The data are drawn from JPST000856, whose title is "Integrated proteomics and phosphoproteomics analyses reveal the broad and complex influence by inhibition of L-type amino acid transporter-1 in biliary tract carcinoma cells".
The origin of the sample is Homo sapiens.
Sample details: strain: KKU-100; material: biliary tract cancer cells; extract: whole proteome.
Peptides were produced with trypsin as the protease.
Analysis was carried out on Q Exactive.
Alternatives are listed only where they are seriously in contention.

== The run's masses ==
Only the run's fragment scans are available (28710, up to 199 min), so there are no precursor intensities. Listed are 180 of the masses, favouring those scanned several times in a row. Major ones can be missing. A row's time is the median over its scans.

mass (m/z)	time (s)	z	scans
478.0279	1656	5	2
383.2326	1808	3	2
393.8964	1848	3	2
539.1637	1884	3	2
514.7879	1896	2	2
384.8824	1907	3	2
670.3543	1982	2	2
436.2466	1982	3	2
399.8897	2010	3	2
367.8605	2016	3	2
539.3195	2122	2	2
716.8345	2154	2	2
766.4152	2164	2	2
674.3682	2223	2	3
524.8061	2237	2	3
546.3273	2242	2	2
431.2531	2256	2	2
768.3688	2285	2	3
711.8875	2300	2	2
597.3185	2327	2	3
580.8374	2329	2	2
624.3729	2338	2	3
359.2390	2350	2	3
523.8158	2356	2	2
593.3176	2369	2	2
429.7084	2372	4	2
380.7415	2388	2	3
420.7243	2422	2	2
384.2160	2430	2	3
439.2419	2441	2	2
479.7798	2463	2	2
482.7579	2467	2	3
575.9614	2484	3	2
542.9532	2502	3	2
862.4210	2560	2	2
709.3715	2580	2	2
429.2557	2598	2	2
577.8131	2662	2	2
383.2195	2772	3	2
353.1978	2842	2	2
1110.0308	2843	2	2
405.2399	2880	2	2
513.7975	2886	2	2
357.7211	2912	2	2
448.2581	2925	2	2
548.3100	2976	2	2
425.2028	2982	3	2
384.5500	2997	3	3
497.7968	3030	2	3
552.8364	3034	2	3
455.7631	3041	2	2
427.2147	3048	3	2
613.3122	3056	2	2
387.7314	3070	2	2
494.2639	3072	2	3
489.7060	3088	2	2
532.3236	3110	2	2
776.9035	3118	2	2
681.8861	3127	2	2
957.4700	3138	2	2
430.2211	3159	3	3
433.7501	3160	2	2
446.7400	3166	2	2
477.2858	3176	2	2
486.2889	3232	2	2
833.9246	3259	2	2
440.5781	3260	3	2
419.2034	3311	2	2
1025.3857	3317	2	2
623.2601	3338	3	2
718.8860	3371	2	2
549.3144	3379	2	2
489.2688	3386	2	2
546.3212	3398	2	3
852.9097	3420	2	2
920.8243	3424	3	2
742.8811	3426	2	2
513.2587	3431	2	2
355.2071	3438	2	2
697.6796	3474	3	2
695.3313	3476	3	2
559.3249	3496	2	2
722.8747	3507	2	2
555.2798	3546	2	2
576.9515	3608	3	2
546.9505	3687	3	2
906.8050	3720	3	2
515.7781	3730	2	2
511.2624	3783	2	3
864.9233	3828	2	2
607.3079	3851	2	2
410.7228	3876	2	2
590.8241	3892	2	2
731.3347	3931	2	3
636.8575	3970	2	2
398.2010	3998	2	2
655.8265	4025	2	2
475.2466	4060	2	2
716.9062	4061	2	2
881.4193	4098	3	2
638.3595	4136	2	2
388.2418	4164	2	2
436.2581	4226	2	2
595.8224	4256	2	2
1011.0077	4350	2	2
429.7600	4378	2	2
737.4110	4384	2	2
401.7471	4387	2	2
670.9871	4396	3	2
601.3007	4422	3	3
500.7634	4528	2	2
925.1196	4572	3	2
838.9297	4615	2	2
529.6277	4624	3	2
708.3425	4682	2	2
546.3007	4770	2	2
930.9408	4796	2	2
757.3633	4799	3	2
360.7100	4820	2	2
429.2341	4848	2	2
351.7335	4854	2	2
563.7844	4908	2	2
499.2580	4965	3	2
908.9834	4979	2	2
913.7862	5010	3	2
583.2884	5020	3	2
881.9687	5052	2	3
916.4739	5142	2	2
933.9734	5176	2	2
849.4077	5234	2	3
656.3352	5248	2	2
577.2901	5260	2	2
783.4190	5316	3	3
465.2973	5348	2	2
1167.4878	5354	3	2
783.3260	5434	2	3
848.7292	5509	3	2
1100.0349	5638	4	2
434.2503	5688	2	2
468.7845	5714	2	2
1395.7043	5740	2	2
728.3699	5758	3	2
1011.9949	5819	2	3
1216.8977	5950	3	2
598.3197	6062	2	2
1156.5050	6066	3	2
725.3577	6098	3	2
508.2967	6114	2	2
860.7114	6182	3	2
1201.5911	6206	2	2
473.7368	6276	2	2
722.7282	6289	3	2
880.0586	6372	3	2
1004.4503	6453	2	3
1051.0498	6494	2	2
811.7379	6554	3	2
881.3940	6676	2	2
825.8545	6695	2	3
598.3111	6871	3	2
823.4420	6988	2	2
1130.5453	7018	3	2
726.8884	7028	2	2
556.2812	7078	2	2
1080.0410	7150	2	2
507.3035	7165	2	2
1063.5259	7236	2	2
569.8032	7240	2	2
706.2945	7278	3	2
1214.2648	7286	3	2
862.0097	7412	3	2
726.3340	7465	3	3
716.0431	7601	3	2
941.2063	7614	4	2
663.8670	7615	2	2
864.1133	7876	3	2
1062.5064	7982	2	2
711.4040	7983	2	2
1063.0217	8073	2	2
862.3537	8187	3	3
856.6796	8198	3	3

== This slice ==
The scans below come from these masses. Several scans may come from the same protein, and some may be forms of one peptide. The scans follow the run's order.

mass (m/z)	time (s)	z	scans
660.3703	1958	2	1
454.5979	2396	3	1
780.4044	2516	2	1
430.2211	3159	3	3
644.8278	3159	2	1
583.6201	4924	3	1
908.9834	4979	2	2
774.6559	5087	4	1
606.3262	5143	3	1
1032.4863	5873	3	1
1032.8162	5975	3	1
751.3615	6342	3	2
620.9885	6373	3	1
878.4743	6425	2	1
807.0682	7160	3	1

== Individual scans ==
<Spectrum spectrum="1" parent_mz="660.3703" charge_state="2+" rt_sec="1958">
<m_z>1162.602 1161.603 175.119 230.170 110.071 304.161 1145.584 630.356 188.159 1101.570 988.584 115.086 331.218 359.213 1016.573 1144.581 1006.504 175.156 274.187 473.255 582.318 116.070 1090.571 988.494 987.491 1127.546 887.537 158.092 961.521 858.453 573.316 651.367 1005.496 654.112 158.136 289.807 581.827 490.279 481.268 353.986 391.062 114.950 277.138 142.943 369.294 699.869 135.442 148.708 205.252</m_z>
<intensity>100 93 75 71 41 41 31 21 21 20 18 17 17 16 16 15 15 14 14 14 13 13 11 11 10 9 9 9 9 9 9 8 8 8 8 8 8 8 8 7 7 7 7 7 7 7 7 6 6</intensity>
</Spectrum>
Assignments: [(175.119, "y1 +R"), (304.161, "y2 +E"), (961.521, "y6"), (481.268, "y6(2+)"), (359.213, "b1 +(+229.16)-E"), (473.255, "b2 +N"), (887.537, "b4 +K(+229.16)G"), (1016.573, "b5 +E"), (573.316, "b6(2+) +E"), (158.092, "y1-NH3"), (331.218, "a1"), (988.584, "a5"), (651.367, "parent-H2O(2+)"), (230.170, "tag ion")]
Candidate peptides:
#1 (+229.16)-ENK(+229.16)GEER: 90%

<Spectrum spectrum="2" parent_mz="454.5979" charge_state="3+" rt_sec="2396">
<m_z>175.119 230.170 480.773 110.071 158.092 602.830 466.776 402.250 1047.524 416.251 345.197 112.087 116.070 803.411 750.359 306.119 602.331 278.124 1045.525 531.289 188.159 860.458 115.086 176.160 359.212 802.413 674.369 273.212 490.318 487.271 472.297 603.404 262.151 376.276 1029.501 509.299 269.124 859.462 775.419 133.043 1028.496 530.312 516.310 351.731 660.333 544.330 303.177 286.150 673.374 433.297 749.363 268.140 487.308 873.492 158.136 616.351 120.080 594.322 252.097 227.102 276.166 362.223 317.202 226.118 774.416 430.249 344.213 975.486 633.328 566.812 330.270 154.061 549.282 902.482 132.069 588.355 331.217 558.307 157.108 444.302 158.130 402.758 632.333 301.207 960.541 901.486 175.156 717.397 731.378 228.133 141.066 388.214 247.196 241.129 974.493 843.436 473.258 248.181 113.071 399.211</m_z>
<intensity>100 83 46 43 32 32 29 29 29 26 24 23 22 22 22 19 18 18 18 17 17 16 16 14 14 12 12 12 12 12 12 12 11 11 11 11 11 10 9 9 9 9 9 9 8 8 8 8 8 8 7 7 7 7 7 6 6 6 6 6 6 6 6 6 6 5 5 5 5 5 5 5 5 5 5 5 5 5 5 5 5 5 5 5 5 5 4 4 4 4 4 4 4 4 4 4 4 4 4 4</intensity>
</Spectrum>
Assignments: [(175.119, "y1 +R"), (303.177, "y2 +Q"), (402.250, "y3 +V"), (531.289, "y4 +E"), (660.333, "y5 +E"), (509.299, "y6(2+) +K(+229.16)"), (345.197, "b1 +(+229.16)-D"), (351.731, "b2(2+) +K(+229.16)"), (416.251, "b3(2+) +E"), (960.541, "b4 +E"), (480.773, "b4(2+)"), (530.312, "b5(2+) +V"), (157.108, "y1-H2O"), (158.092, "y1-NH3"), (286.150, "y2-NH3"), (317.202, "a1"), (616.351, "int(K(+229.16)EE)"), (112.087, "immonium R-NH3"), (230.170, "tag ion")]
Candidate peptides:
#1 (+229.16)-DK(+229.16)EEVQR: 99%

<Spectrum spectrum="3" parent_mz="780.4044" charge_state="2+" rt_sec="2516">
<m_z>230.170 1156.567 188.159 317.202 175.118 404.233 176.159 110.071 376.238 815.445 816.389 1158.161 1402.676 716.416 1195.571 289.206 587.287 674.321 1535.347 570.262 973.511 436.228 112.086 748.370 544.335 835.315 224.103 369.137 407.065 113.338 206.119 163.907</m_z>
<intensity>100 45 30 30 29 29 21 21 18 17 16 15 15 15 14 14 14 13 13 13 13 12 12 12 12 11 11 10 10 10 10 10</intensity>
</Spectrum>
Assignments: [(175.118, "y1 +R"), (587.287, "y7"), (674.321, "y8 +S"), (816.389, "y10 +AA"), (1156.567, "y14"), (317.202, "b1 +(+229.16)-S"), (404.233, "b2 +S"), (815.445, "b7"), (973.511, "b9 +AS"), (570.262, "y7-NH3"), (289.206, "a1"), (376.238, "a2"), (112.086, "immonium R-NH3"), (230.170, "tag ion")]
Candidate peptides:
#1 (+229.16)-SSPGSVAASPSGGGGR: 90%

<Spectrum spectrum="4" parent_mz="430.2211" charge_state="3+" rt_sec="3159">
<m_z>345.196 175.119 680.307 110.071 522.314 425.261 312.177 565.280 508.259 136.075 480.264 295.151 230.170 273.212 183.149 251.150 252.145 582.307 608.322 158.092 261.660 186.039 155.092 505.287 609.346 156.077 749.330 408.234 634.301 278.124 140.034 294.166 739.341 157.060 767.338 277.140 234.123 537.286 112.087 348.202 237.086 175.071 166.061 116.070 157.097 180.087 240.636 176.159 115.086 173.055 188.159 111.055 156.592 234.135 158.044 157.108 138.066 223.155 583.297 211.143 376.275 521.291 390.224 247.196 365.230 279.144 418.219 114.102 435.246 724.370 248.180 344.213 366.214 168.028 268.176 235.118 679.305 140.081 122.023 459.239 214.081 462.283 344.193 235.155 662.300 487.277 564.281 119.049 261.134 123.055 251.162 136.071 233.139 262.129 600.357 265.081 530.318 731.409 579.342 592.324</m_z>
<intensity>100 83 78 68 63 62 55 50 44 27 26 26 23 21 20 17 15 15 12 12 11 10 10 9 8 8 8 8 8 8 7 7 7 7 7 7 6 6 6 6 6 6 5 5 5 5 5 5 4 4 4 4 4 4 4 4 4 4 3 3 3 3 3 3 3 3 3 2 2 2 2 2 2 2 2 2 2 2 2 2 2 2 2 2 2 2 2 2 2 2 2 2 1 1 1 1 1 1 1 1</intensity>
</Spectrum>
Assignments: [(175.119, "y1 +R"), (312.177, "y2 +H"), (156.592, "y2(2+)"), (425.261, "y3 +L"), (522.314, "y4 +P"), (261.660, "y4(2+)"), (609.346, "y5 +S"), (724.370, "y6 +N(+0.98)"), (261.134, "y7(3+) +G"), (345.196, "b1 +(+229.16)-D"), (508.259, "b2 +Y"), (565.280, "b3 +G"), (680.307, "b4 +N(+0.98)"), (767.338, "b5 +S"), (157.108, "y1-H2O"), (158.092, "y1-NH3"), (294.166, "y2-H2O"), (295.151, "y2-NH3"), (408.234, "y3-NH3"), (505.287, "y4-NH3"), (592.324, "y5-NH3"), (662.300, "b4-H2O"), (749.330, "b5-H2O"), (480.264, "a2"), (537.286, "a3"), (739.341, "a5"), (173.055, "int(GN(+0.98))"), (183.149, "int(PL-CO)"), (211.143, "int(PL)"), (223.155, "int(LH-CO)"), (251.150, "int(LH)"), (348.202, "int(PLH)"), (110.071, "immonium H"), (112.087, "immonium R-NH3"), (136.075, "immonium Y"), (230.170, "tag ion")]
Candidate peptides:
#1 (+229.16)-DYGN(+0.98)SPLHR: 99%

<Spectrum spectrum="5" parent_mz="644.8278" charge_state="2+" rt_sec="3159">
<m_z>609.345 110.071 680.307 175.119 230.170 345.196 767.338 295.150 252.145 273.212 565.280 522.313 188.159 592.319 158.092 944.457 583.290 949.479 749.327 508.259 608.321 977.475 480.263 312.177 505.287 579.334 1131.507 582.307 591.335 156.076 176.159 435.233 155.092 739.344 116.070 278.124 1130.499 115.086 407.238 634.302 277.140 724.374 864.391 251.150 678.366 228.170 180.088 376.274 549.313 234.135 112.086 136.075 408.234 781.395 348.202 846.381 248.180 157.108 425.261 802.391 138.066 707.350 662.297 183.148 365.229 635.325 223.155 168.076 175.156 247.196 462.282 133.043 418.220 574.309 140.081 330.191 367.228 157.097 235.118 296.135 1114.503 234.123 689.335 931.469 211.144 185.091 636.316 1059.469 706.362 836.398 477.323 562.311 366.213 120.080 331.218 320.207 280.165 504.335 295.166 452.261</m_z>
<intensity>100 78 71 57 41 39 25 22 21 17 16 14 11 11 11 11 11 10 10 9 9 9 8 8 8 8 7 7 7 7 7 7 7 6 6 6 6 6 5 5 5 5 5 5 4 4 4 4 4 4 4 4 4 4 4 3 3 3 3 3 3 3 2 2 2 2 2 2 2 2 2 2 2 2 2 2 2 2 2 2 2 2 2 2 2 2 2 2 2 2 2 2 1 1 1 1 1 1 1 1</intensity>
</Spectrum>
The same neutral mass as scan 4, in a different charge state and at about the same time. Shared peaks include that scan's b4, b5, y1, y2, y3, y4, y5 and y6.
Assignments: [(175.119, "y1 +R"), (312.177, "y2 +H"), (425.261, "y3 +L"), (522.313, "y4 +P"), (609.345, "y5 +S"), (724.374, "y6 +N(+0.98)"), (781.395, "y7 +G"), (944.457, "y8 +Y"), (345.196, "b1 +(+229.16)-D"), (508.259, "b2 +Y"), (565.280, "b3 +G"), (680.307, "b4 +N(+0.98)"), (767.338, "b5 +S"), (864.391, "b6 +P"), (977.475, "b7 +L"), (157.108, "y1-H2O"), (158.092, "y1-NH3"), (295.150, "y2-NH3"), (408.234, "y3-NH3"), (505.287, "y4-NH3"), (591.335, "y5-H2O"), (592.319, "y5-NH3"), (706.362, "y6-H2O"), (707.350, "y6-NH3"), (662.297, "b4-H2O"), (749.327, "b5-H2O"), (846.381, "b6-H2O"), (480.263, "a2"), (739.344, "a5"), (836.398, "a6"), (949.479, "a7"), (636.316, "parent-NH3(2+)"), (157.097, "int(SP-CO)"), (183.148, "int(PL-CO)"), (185.091, "int(SP)"), (211.144, "int(PL)"), (223.155, "int(LH-CO)"), (251.150, "int(LH)"), (348.202, "int(PLH)"), (435.233, "int(SPLH)"), (110.071, "immonium H"), (112.086, "immonium R-NH3"), (136.075, "immonium Y"), (230.170, "tag ion")]
Candidate peptides:
#1 (+229.16)-DYGN(+0.98)SPLHR: 99%

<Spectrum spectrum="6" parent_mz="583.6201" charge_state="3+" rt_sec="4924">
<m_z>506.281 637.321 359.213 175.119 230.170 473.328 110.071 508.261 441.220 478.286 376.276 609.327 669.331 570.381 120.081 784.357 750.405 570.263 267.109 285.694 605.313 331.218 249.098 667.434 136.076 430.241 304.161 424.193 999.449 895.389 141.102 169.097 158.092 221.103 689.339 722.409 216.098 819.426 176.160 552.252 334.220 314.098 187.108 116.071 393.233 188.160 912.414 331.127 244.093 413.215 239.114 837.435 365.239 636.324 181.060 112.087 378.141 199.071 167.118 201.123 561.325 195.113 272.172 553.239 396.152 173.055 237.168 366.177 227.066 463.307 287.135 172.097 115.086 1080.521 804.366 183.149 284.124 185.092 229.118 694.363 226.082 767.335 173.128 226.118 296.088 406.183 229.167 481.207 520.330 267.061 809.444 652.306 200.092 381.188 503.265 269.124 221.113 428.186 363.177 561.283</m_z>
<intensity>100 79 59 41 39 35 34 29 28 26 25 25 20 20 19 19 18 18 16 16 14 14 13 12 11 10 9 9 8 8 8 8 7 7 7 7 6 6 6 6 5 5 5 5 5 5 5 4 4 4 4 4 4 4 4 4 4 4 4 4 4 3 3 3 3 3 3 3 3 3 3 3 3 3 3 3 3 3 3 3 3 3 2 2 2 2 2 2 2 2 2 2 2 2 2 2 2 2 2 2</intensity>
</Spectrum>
Assignments: [(175.119, "y1 +R"), (304.161, "y2 +E"), (441.220, "y3 +H"), (221.113, "y3(2+)"), (570.263, "y4 +E"), (669.331, "y5 +V"), (784.357, "y6 +D"), (912.414, "y7 +Q"), (999.449, "y8 +S"), (359.213, "b1 +(+229.16)-E"), (506.281, "b2 +F"), (637.321, "b3 +M"), (750.405, "b4 +L"), (837.435, "b5 +S"), (1080.521, "b7 +QD"), (158.092, "y1-NH3"), (287.135, "y2-NH3"), (424.193, "y3-NH3"), (552.252, "y4-H2O"), (553.239, "y4-NH3"), (652.306, "y5-NH3"), (767.335, "y6-NH3"), (895.389, "y7-NH3"), (819.426, "b5-H2O"), (331.218, "a1"), (478.286, "a2"), (609.327, "a3"), (722.409, "a4"), (809.444, "a5"), (173.128, "int(LS-CO)"), (201.123, "int(LS)"), (216.098, "int(SQ)"), (229.118, "int(VE)"), (239.114, "int(EH-CO)"), (244.093, "int(QD)"), (249.098, "int(EH-H2O)"), (267.109, "int(EH)"), (331.127, "int(SQD)"), (366.177, "int(VEH)"), (378.141, "int(EHE-H2O)"), (396.152, "int(EHE)"), (481.207, "int(DVEH)"), (110.071, "immonium H"), (112.087, "immonium R-NH3"), (120.081, "immonium F"), (230.170, "tag ion")]
Candidate peptides:
#1 (+229.16)-EFMLSQDVEHER: 99%

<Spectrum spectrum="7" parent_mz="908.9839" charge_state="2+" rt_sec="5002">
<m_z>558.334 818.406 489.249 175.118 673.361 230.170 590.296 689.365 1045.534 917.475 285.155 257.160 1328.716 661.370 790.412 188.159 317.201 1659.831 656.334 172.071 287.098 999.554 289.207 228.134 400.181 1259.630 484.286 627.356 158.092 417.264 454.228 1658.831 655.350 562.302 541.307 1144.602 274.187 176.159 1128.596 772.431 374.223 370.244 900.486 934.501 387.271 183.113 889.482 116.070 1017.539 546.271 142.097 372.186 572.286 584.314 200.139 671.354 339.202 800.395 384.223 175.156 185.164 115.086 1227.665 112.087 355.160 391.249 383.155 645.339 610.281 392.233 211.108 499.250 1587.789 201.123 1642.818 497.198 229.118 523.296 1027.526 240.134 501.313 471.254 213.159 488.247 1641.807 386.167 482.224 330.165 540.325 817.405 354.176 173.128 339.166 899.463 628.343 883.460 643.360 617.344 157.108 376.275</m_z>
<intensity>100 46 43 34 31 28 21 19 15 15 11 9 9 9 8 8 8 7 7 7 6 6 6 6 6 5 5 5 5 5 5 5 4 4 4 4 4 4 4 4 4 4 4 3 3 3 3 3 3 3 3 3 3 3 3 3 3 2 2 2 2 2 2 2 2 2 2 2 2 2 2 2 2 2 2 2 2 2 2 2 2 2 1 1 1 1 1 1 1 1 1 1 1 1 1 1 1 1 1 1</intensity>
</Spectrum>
Assignments: [(175.118, "y1 +R"), (274.187, "y2 +V"), (387.271, "y3 +L"), (501.313, "y4 +N"), (558.334, "y5 +G"), (673.361, "y6 +N(+0.98)"), (772.431, "y7 +V"), (900.486, "y8 +Q"), (999.554, "y9 +V"), (1128.596, "y10 +E"), (1227.665, "y11 +V"), (1328.716, "y12 +T"), (317.201, "b1 +(+229.16)-S"), (374.223, "b2 +G"), (489.249, "b3 +D"), (590.296, "b4 +T"), (689.365, "b5 +V"), (818.406, "b6 +E"), (917.475, "b7 +V"), (1045.534, "b8 +Q"), (1144.602, "b9 +V"), (1259.630, "b10 +N(+0.98)"), (157.108, "y1-H2O"), (158.092, "y1-NH3"), (257.160, "y2-NH3"), (370.244, "y3-NH3"), (484.286, "y4-NH3"), (541.307, "y5-NH3"), (656.334, "y6-NH3"), (883.460, "y8-NH3"), (572.286, "b4-H2O"), (671.354, "b5-H2O"), (800.395, "b6-H2O"), (899.463, "b7-H2O"), (1027.526, "b8-H2O"), (289.207, "a1"), (562.302, "a4"), (661.370, "a5"), (790.412, "a6"), (889.482, "a7"), (1017.539, "a8"), (172.071, "int(GN)"), (173.128, "int(TV-CO)"), (183.113, "int(TV-H2O)"), (185.164, "int(LV-CO)"), (200.139, "int(VQ-CO)"), (201.123, "int(TV)"), (211.108, "int(VE-H2O)"), (213.159, "int(LV)"), (228.134, "int(VQ)"), (229.118, "int(VE)"), (285.155, "int(GNL)"), (287.098, "int(N(+0.98)GN)"), (330.165, "int(TVE)"), (384.223, "int(GNLV)"), (386.167, "int(VN(+0.98)GN)"), (400.181, "int(QVN(+0.98)G)"), (112.087, "immonium R-NH3"), (230.170, "tag ion")]
Candidate peptides:
#1 (+229.16)-SGDTVEVQVN(+0.98)GNLVR: 99%

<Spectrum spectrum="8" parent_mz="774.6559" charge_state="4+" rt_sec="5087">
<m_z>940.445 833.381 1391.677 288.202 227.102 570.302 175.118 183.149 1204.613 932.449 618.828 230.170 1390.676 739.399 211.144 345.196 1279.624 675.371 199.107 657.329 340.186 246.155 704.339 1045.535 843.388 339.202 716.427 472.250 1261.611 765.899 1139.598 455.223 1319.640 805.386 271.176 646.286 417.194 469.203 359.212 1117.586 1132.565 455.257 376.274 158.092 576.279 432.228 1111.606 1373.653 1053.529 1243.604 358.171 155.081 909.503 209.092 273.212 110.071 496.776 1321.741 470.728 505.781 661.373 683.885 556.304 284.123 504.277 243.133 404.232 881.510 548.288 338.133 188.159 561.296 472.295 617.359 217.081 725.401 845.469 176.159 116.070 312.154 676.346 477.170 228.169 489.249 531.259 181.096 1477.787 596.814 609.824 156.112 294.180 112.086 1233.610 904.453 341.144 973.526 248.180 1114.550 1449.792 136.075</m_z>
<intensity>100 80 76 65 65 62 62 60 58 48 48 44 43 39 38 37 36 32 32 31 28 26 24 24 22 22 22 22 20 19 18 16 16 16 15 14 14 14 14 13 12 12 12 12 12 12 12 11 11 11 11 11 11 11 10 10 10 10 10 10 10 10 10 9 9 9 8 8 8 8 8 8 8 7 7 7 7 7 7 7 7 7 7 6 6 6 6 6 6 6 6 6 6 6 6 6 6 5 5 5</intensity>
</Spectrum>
Assignments: [(175.118, "y1 +R"), (246.155, "y2 +A"), (472.250, "y4 +PE"), (657.329, "y6 +GQ"), (843.388, "y8 +GE"), (940.445, "y9 +P"), (470.728, "y9(2+)"), (1053.529, "y10 +L"), (1279.624, "y12 +PE"), (359.212, "b1 +(+229.16)-E"), (909.503, "b6"), (455.257, "b6(2+)"), (505.781, "b7(2+) +T"), (1139.598, "b8 +E"), (570.302, "b8(2+)"), (618.828, "b9(2+) +P"), (675.371, "b10(2+) +I"), (1477.787, "b11 +Q"), (739.399, "b11(2+)"), (158.092, "y1-NH3"), (358.171, "y3-NH3"), (455.223, "y4-NH3"), (1261.611, "y12-H2O"), (496.776, "b7-H2O(2+)"), (561.296, "b8-H2O(2+)"), (609.824, "b9-H2O(2+)"), (881.510, "a6"), (1111.606, "a8"), (1449.792, "a11"), (284.123, "int(PGE)"), (339.202, "int(PIQ)"), (340.186, "int(EPI)"), (341.144, "int(PGEG)"), (469.203, "int(PGEGQ)"), (110.071, "immonium H"), (112.086, "immonium R-NH3"), (230.170, "tag ion")]
Candidate peptides:
#1 (+229.16)-ERGHTVTEPIQPLEPELPGEGQPEAR: 99%

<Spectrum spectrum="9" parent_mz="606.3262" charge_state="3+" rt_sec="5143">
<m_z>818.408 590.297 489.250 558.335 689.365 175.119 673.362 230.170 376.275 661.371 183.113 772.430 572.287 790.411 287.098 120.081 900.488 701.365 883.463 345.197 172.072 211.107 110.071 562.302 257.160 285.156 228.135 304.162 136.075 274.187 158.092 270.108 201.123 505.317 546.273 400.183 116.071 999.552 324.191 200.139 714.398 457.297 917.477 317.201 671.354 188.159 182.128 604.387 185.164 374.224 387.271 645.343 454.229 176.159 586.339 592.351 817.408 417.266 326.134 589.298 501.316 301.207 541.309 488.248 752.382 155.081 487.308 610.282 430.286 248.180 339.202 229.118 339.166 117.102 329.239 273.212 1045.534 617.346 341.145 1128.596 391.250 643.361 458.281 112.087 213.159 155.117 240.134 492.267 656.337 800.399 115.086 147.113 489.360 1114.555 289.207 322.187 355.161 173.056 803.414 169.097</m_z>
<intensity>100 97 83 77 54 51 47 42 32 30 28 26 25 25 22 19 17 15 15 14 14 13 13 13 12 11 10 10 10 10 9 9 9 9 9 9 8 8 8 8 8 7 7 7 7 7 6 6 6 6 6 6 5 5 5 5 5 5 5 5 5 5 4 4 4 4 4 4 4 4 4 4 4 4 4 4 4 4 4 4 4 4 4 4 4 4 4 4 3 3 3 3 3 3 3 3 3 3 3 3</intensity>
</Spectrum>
The same neutral mass as scan 7, in a different charge state, but 2 min later. Recurring here: that scan's y3, y4, y5, y6, y7, y8, y9 and y10.
Assignments: [(175.119, "y1 +R"), (274.187, "y2 +V"), (387.271, "y3 +L"), (501.316, "y4 +N"), (558.335, "y5 +G"), (673.362, "y6 +N(+0.98)"), (772.430, "y7 +V"), (900.488, "y8 +Q"), (999.552, "y9 +V"), (1128.596, "y10 +E"), (317.201, "b1 +(+229.16)-S"), (374.224, "b2 +G"), (489.250, "b3 +D"), (590.297, "b4 +T"), (689.365, "b5 +V"), (818.408, "b6 +E"), (917.477, "b7 +V"), (1045.534, "b8 +Q"), (158.092, "y1-NH3"), (257.160, "y2-NH3"), (541.309, "y5-NH3"), (656.337, "y6-NH3"), (883.463, "y8-NH3"), (572.287, "b4-H2O"), (671.354, "b5-H2O"), (800.399, "b6-H2O"), (289.207, "a1"), (562.302, "a4"), (661.371, "a5"), (790.411, "a6"), (172.072, "int(GN)"), (173.056, "int(GD)"), (183.113, "int(TV-H2O)"), (185.164, "int(LV-CO)"), (200.139, "int(VQ-CO)"), (201.123, "int(TV)"), (211.107, "int(VE-H2O)"), (213.159, "int(LV)"), (228.135, "int(VQ)"), (229.118, "int(VE)"), (285.156, "int(GNL)"), (287.098, "int(N(+0.98)GN)"), (400.183, "int(QVN(+0.98)G)"), (112.087, "immonium R-NH3"), (230.170, "tag ion")]
Candidate peptides:
#1 (+229.16)-SGDTVEVQVN(+0.98)GNLVR: 99%

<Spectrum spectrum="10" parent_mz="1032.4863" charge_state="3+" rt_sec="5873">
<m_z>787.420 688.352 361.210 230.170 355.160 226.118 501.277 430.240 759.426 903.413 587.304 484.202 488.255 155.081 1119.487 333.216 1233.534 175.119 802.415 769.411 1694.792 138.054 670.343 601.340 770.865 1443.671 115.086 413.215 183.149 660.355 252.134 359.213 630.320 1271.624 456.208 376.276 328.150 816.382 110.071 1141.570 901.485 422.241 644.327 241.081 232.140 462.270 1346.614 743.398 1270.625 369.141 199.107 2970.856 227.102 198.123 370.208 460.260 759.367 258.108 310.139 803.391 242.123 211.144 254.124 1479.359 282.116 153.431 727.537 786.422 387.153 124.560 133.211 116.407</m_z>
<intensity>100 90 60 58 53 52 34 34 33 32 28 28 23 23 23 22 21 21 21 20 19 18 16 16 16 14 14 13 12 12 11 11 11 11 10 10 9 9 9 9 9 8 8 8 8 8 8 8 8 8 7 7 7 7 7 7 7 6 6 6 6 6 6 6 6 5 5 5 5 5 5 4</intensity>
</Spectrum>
Assignments: [(175.119, "y1 +R"), (232.140, "y2 +G"), (430.240, "y4 +PT"), (501.277, "y5 +A"), (630.320, "y6 +E"), (759.367, "y7 +E"), (816.382, "y8 +G"), (903.413, "y9 +S"), (1119.487, "y11 +SE"), (1233.534, "y12 +N"), (1346.614, "y13 +L"), (1443.671, "y14 +P"), (770.865, "y15(2+) +P"), (1694.792, "y17 +PG"), (361.210, "b1 +(+229.16)-M"), (587.304, "b3 +PE"), (688.352, "b4 +T"), (787.420, "b5 +V"), (1141.570, "b8 +PQE"), (1270.625, "b9 +E"), (413.215, "y4-NH3"), (670.343, "b4-H2O"), (769.411, "b5-H2O"), (333.216, "a1"), (660.355, "a4"), (759.426, "a5"), (155.081, "int(PG)"), (183.149, "int(PL-CO)"), (198.123, "int(PQ-CO)"), (199.107, "int(PT)"), (211.144, "int(PL)"), (226.118, "int(PQ)"), (227.102, "int(PE)"), (252.134, "int(PGP)"), (258.108, "int(QE)"), (310.139, "int(PET-H2O)"), (328.150, "int(PET)"), (355.160, "int(PQE)"), (369.141, "int(QEE-H2O)"), (387.153, "int(QEE)"), (422.241, "int(PPLN)"), (462.270, "int(PGPPL)"), (484.202, "int(PQEE)"), (230.170, "tag ion"), (1271.624, "b9 M+1")]
Candidate peptides:
#1 (+229.16)-MPETVPQEEMPGPPLNSESGEEAPTGR: 99%

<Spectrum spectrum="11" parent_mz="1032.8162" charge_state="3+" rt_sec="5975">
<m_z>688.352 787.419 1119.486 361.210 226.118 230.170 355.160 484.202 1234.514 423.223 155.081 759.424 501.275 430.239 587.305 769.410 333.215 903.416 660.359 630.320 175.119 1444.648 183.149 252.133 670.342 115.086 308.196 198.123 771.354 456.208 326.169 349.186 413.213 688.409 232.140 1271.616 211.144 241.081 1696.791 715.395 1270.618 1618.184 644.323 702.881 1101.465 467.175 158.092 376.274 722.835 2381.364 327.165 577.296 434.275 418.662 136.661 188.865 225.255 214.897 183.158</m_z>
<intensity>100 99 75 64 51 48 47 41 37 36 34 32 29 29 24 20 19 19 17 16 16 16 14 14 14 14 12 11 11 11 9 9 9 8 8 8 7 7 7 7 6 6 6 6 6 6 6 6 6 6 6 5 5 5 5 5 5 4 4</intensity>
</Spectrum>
Relative to scan 10, this peptide measures about 0.99 Da heavier. Recurring here: that scan's b9, y1, y2, y4, y5, y6, y9 and y11. Moved by the same mass, divided by the ion's charge: that scan's y12 to 1234.514, y14 to 1444.648, y15(2+) to 771.354.
Assignments: [(175.119, "y1 +R"), (232.140, "y2 +G"), (430.239, "y4 +PT"), (501.275, "y5 +A"), (630.320, "y6 +E"), (903.416, "y9 +SGE"), (1119.486, "y11 +SE"), (1234.514, "y12 +N(+0.98)"), (1444.648, "y14 +PL"), (722.835, "y14(2+)"), (771.354, "y15(2+) +P"), (361.210, "b1 +(+229.16)-M"), (587.305, "b3 +PE"), (688.352, "b4 +T"), (787.419, "b5 +V"), (1270.618, "b9"), (158.092, "y1-NH3"), (413.213, "y4-NH3"), (670.342, "b4-H2O"), (769.410, "b5-H2O"), (333.215, "a1"), (660.359, "a4"), (759.424, "a5"), (155.081, "int(PG)"), (183.149, "int(PL-CO)"), (198.123, "int(PQ-CO)"), (211.144, "int(PL)"), (226.118, "int(PQ)"), (252.133, "int(PGP)"), (308.196, "int(PPL)"), (326.169, "int(PLN(+0.98))"), (327.165, "int(APTG)"), (349.186, "int(PGPP)"), (355.160, "int(PQE)"), (423.223, "int(PPLN(+0.98))"), (484.202, "int(PQEE)"), (577.296, "int(PGPPLN(+0.98))"), (230.170, "tag ion"), (1271.616, "b9 M+1")]
Candidate peptides:
#1 (+229.16)-MPETVPQEEMPGPPLN(+0.98)SESGEEAPTGR: 99%

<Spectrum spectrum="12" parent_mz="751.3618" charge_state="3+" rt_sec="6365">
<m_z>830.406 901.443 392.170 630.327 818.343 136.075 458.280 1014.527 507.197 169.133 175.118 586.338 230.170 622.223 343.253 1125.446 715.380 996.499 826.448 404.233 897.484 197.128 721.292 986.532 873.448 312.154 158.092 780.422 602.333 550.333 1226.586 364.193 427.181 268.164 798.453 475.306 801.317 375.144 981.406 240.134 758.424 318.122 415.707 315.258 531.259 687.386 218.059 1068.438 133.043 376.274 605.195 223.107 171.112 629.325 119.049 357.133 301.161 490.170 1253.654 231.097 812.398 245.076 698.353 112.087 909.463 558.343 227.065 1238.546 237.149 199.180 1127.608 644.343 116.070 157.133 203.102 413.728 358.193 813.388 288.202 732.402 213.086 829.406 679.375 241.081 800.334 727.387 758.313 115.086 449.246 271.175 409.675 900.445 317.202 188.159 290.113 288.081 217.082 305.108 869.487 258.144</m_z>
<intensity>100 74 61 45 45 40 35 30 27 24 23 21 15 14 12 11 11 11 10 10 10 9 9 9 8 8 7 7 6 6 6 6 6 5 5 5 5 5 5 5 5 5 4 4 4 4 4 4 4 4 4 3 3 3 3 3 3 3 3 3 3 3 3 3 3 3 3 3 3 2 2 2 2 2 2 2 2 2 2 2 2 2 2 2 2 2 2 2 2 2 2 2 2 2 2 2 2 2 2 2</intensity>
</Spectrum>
Assignments: [(175.118, "y1 +R"), (392.170, "y3 +GC(+57.02)"), (507.197, "y4 +D"), (622.223, "y5 +D"), (721.292, "y6 +V"), (818.343, "y7 +P"), (409.675, "y7(2+)"), (981.406, "y8 +Y"), (1068.438, "y9 +S"), (1238.546, "y11 +LG"), (343.253, "b1 +(+229.16)-L"), (458.280, "b2 +D"), (586.338, "b3 +Q"), (715.380, "b4 +E"), (830.406, "b5 +D"), (901.443, "b6 +A"), (1014.527, "b7 +L"), (1127.608, "b8 +L"), (158.092, "y1-NH3"), (318.122, "y2-NH3"), (375.144, "y3-NH3"), (490.170, "y4-NH3"), (605.195, "y5-NH3"), (800.334, "y7-H2O"), (801.317, "y7-NH3"), (698.353, "b4-NH3"), (812.398, "b5-H2O"), (813.388, "b5-NH3"), (1253.654, "b10-H2O"), (315.258, "a1"), (558.343, "a3"), (687.386, "a4"), (873.448, "a6"), (986.532, "a7"), (169.133, "int(PV-CO)"), (171.112, "int(LG)"), (197.128, "int(PV)"), (217.082, "int(ED-CO)"), (218.059, "int(GC(+57.02))"), (227.065, "int(ED-H2O)"), (240.134, "int(LGS-H2O)"), (245.076, "int(ED)"), (258.144, "int(LGS)"), (288.081, "int(DDG)"), (312.154, "int(PVD)"), (427.181, "int(PVDD)"), (112.087, "immonium R-NH3"), (133.043, "immonium C(cam)"), (136.075, "immonium Y"), (230.170, "tag ion")]
Candidate peptides:
#1 (+229.16)-LDQEDALLGSYPVDDGC(+57.02)R: 99%

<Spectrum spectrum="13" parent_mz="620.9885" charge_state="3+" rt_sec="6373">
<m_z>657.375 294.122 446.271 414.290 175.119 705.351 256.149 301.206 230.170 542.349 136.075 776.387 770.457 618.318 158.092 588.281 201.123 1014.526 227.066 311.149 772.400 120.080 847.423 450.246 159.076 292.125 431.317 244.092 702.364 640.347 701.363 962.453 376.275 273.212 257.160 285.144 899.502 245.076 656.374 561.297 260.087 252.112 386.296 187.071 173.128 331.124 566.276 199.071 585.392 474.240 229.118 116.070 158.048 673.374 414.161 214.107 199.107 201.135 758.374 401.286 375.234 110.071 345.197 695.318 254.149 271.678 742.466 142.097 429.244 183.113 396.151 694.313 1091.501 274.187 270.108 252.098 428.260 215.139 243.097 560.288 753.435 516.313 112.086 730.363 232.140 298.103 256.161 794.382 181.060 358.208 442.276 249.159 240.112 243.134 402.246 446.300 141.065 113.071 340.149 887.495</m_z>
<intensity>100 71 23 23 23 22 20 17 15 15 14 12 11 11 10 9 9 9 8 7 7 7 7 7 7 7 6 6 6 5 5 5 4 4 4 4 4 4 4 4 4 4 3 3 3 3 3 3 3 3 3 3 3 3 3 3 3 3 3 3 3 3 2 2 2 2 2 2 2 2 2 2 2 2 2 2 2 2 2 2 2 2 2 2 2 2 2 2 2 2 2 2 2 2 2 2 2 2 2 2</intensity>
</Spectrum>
Assignments: [(175.119, "y1 +R"), (274.187, "y2 +V"), (375.234, "y3 +T"), (446.271, "y4 +A"), (561.297, "y5 +D"), (618.318, "y6 +G"), (705.351, "y7 +S"), (776.387, "y8 +A"), (847.423, "y9 +A"), (962.453, "y10 +N(+0.98)"), (1091.501, "y11 +E"), (301.206, "b1 +(+229.16)-A"), (414.290, "b2 +L"), (542.349, "b3 +Q"), (657.375, "b4 +D"), (770.457, "b5 +L"), (899.502, "b6 +E"), (1014.526, "b7 +N(+0.98)"), (158.092, "y1-NH3"), (257.160, "y2-NH3"), (358.208, "y3-NH3"), (428.260, "y4-H2O"), (429.244, "y4-NH3"), (758.374, "y8-H2O"), (640.347, "b4-NH3"), (753.435, "b5-NH3"), (273.212, "a1"), (386.296, "a2"), (742.466, "a5"), (141.065, "int(AS-H2O)"), (159.076, "int(AS)"), (173.128, "int(TV-CO)"), (183.113, "int(TV-H2O)"), (187.071, "int(N(+0.98)A)"), (201.123, "int(TV)"), (215.139, "int(LE-CO)"), (227.066, "int(EN(+0.98)-H2O)"), (229.118, "int(DL)"), (243.134, "int(LE)"), (244.092, "int(QD)"), (245.076, "int(EN(+0.98))"), (260.087, "int(SGD)"), (331.124, "int(ASGD)"), (112.086, "immonium R-NH3"), (230.170, "tag ion")]
Candidate peptides:
#1 (+229.16)-ALQDLEN(+0.98)AASGDATVR: 99%

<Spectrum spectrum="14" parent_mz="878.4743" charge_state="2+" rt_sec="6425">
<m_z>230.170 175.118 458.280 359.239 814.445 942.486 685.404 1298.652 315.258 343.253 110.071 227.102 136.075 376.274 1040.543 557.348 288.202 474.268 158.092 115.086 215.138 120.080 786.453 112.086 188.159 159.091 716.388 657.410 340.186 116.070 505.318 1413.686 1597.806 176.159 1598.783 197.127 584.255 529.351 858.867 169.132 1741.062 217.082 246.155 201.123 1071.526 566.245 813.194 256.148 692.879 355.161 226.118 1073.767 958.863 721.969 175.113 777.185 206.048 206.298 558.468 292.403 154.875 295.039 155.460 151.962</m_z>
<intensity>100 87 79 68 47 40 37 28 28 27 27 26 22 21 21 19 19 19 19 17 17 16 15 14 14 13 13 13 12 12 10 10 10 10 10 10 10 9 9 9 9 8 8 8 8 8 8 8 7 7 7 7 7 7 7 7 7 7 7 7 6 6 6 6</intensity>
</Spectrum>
Assignments: [(175.118, "y1 +R"), (246.155, "y2 +A"), (359.239, "y3 +L"), (474.268, "y4 +D"), (716.388, "y6 +LE"), (942.486, "y8 +PE"), (1071.526, "y9 +E"), (1298.652, "y11 +VQ"), (1413.686, "y12 +D"), (343.253, "b1 +(+229.16)-I"), (458.280, "b2 +D"), (557.348, "b3 +V"), (685.404, "b4 +Q"), (814.445, "b5 +E"), (1040.543, "b7 +PE"), (158.092, "y1-NH3"), (315.258, "a1"), (529.351, "a3"), (657.410, "a4"), (786.453, "a5"), (227.102, "int(EP)"), (340.186, "int(PEL)"), (355.161, "int(QEP)"), (584.255, "int(PELED)"), (112.086, "immonium R-NH3"), (230.170, "tag ion")]
Candidate peptides:
#1 (+229.16)-IDVQEPELEDLAR: 99%

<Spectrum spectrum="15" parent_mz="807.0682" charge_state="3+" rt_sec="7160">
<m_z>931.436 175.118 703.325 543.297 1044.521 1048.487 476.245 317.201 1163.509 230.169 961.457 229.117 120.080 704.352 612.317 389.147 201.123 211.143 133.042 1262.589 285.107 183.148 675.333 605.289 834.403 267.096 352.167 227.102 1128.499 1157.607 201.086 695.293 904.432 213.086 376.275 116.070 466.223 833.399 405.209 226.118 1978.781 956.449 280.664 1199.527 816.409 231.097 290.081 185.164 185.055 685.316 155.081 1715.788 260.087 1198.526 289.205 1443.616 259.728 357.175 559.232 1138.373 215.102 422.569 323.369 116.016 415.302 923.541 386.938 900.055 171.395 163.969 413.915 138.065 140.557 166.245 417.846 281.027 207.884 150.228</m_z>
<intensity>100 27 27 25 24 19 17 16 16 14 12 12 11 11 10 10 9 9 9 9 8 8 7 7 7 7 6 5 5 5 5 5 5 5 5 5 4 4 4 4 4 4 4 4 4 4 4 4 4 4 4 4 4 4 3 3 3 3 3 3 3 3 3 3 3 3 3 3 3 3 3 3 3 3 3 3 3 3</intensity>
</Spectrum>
Assignments: [(175.118, "y1 +R"), (405.209, "y3 +TE"), (476.245, "y4 +A"), (605.289, "y5 +E"), (704.352, "y6 +V"), (833.399, "y7 +E"), (904.432, "y8 +A"), (961.457, "y9 +G"), (1048.487, "y10 +S"), (1163.509, "y11 +D"), (1262.589, "y12 +V"), (317.201, "b1 +(+229.16)-S"), (543.297, "b3 +PE"), (703.325, "b4 +C(+57.02)"), (816.409, "b5 +L"), (931.436, "b6 +D"), (1044.521, "b7 +L"), (1157.607, "b8 +L"), (685.316, "b4-H2O"), (289.205, "a1"), (675.333, "a4"), (201.086, "int(AE)"), (201.123, "int(LD-CO)"), (213.086, "int(TE-H2O)"), (215.102, "int(VD)"), (227.102, "int(PE)"), (229.117, "int(LD)"), (231.097, "int(TE)"), (260.087, "int(DSG)"), (290.081, "int(EC(+57.02))"), (357.175, "int(GAEV)"), (389.147, "int(C(+57.02)LD)"), (133.042, "immonium C(cam)"), (230.169, "tag ion")]
Candidate peptides:
#1 (+229.16)-SPEC(+57.02)LDLLVDSGAEVEATER: 99%

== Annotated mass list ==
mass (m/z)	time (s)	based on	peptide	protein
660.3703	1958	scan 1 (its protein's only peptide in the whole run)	(+229.16)-ENK(+229.16)GEER	HK2 (rests on one peptide)
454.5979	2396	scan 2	(+229.16)-DK(+229.16)EEVQR	NFKB2 (or a close relative)
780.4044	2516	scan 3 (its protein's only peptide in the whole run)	(+229.16)-SSPGSVAASPSGGGGR	OSBPL10 (rests on one peptide)
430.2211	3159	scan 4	(+229.16)-DYGN(+0.98)SPLHR	PTBP1
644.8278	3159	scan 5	(+229.16)-DYGN(+0.98)SPLHR	PTBP1
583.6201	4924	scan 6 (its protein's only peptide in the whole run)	(+229.16)-EFMLSQDVEHER	CLK1 (rests on one peptide)
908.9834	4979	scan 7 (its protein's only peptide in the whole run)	(+229.16)-SGDTVEVQVN(+0.98)GNLVR	SLC30A1 (rests on one peptide)
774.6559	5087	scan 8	(+229.16)-ERGHTVTEPIQPLEPELPGEGQPEAR	POLR1G
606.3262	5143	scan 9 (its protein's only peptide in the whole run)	(+229.16)-SGDTVEVQVN(+0.98)GNLVR	SLC30A1 (rests on one peptide)
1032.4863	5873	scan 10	(+229.16)-MPETVPQEEMPGPPLNSESGEEAPTGR	POLR1G
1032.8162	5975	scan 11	(+229.16)-MPETVPQEEMPGPPLN(+0.98)SESGEEAPTGR	POLR1G
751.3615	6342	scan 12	(+229.16)-LDQEDALLGSYPVDDGC(+57.02)R	TBCB
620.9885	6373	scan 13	(+229.16)-ALQDLEN(+0.98)AASGDATVR	RPRD1B
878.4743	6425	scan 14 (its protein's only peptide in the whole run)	(+229.16)-IDVQEPELEDLAR	RGPD5 (or a close relative) (rests on one peptide)
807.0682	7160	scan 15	(+229.16)-SPEC(+57.02)LDLLVDSGAEVEATER	NFKB2

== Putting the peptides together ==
- Scans 2 and 15: 2 peptides of Nuclear factor NF-kappa-B p100 subunit (NFKB2, Q00653). These scans cover residues 331-337 and 612-631 of its 900 residues. 1 of the peptides could also come from a close relative.
- Scans 8, 10 and 11: 2 peptides of DNA-directed RNA polymerase I subunit RPA34 (POLR1G, O15446). These scans cover residues 429-454 and 472-498 of its 510 residues.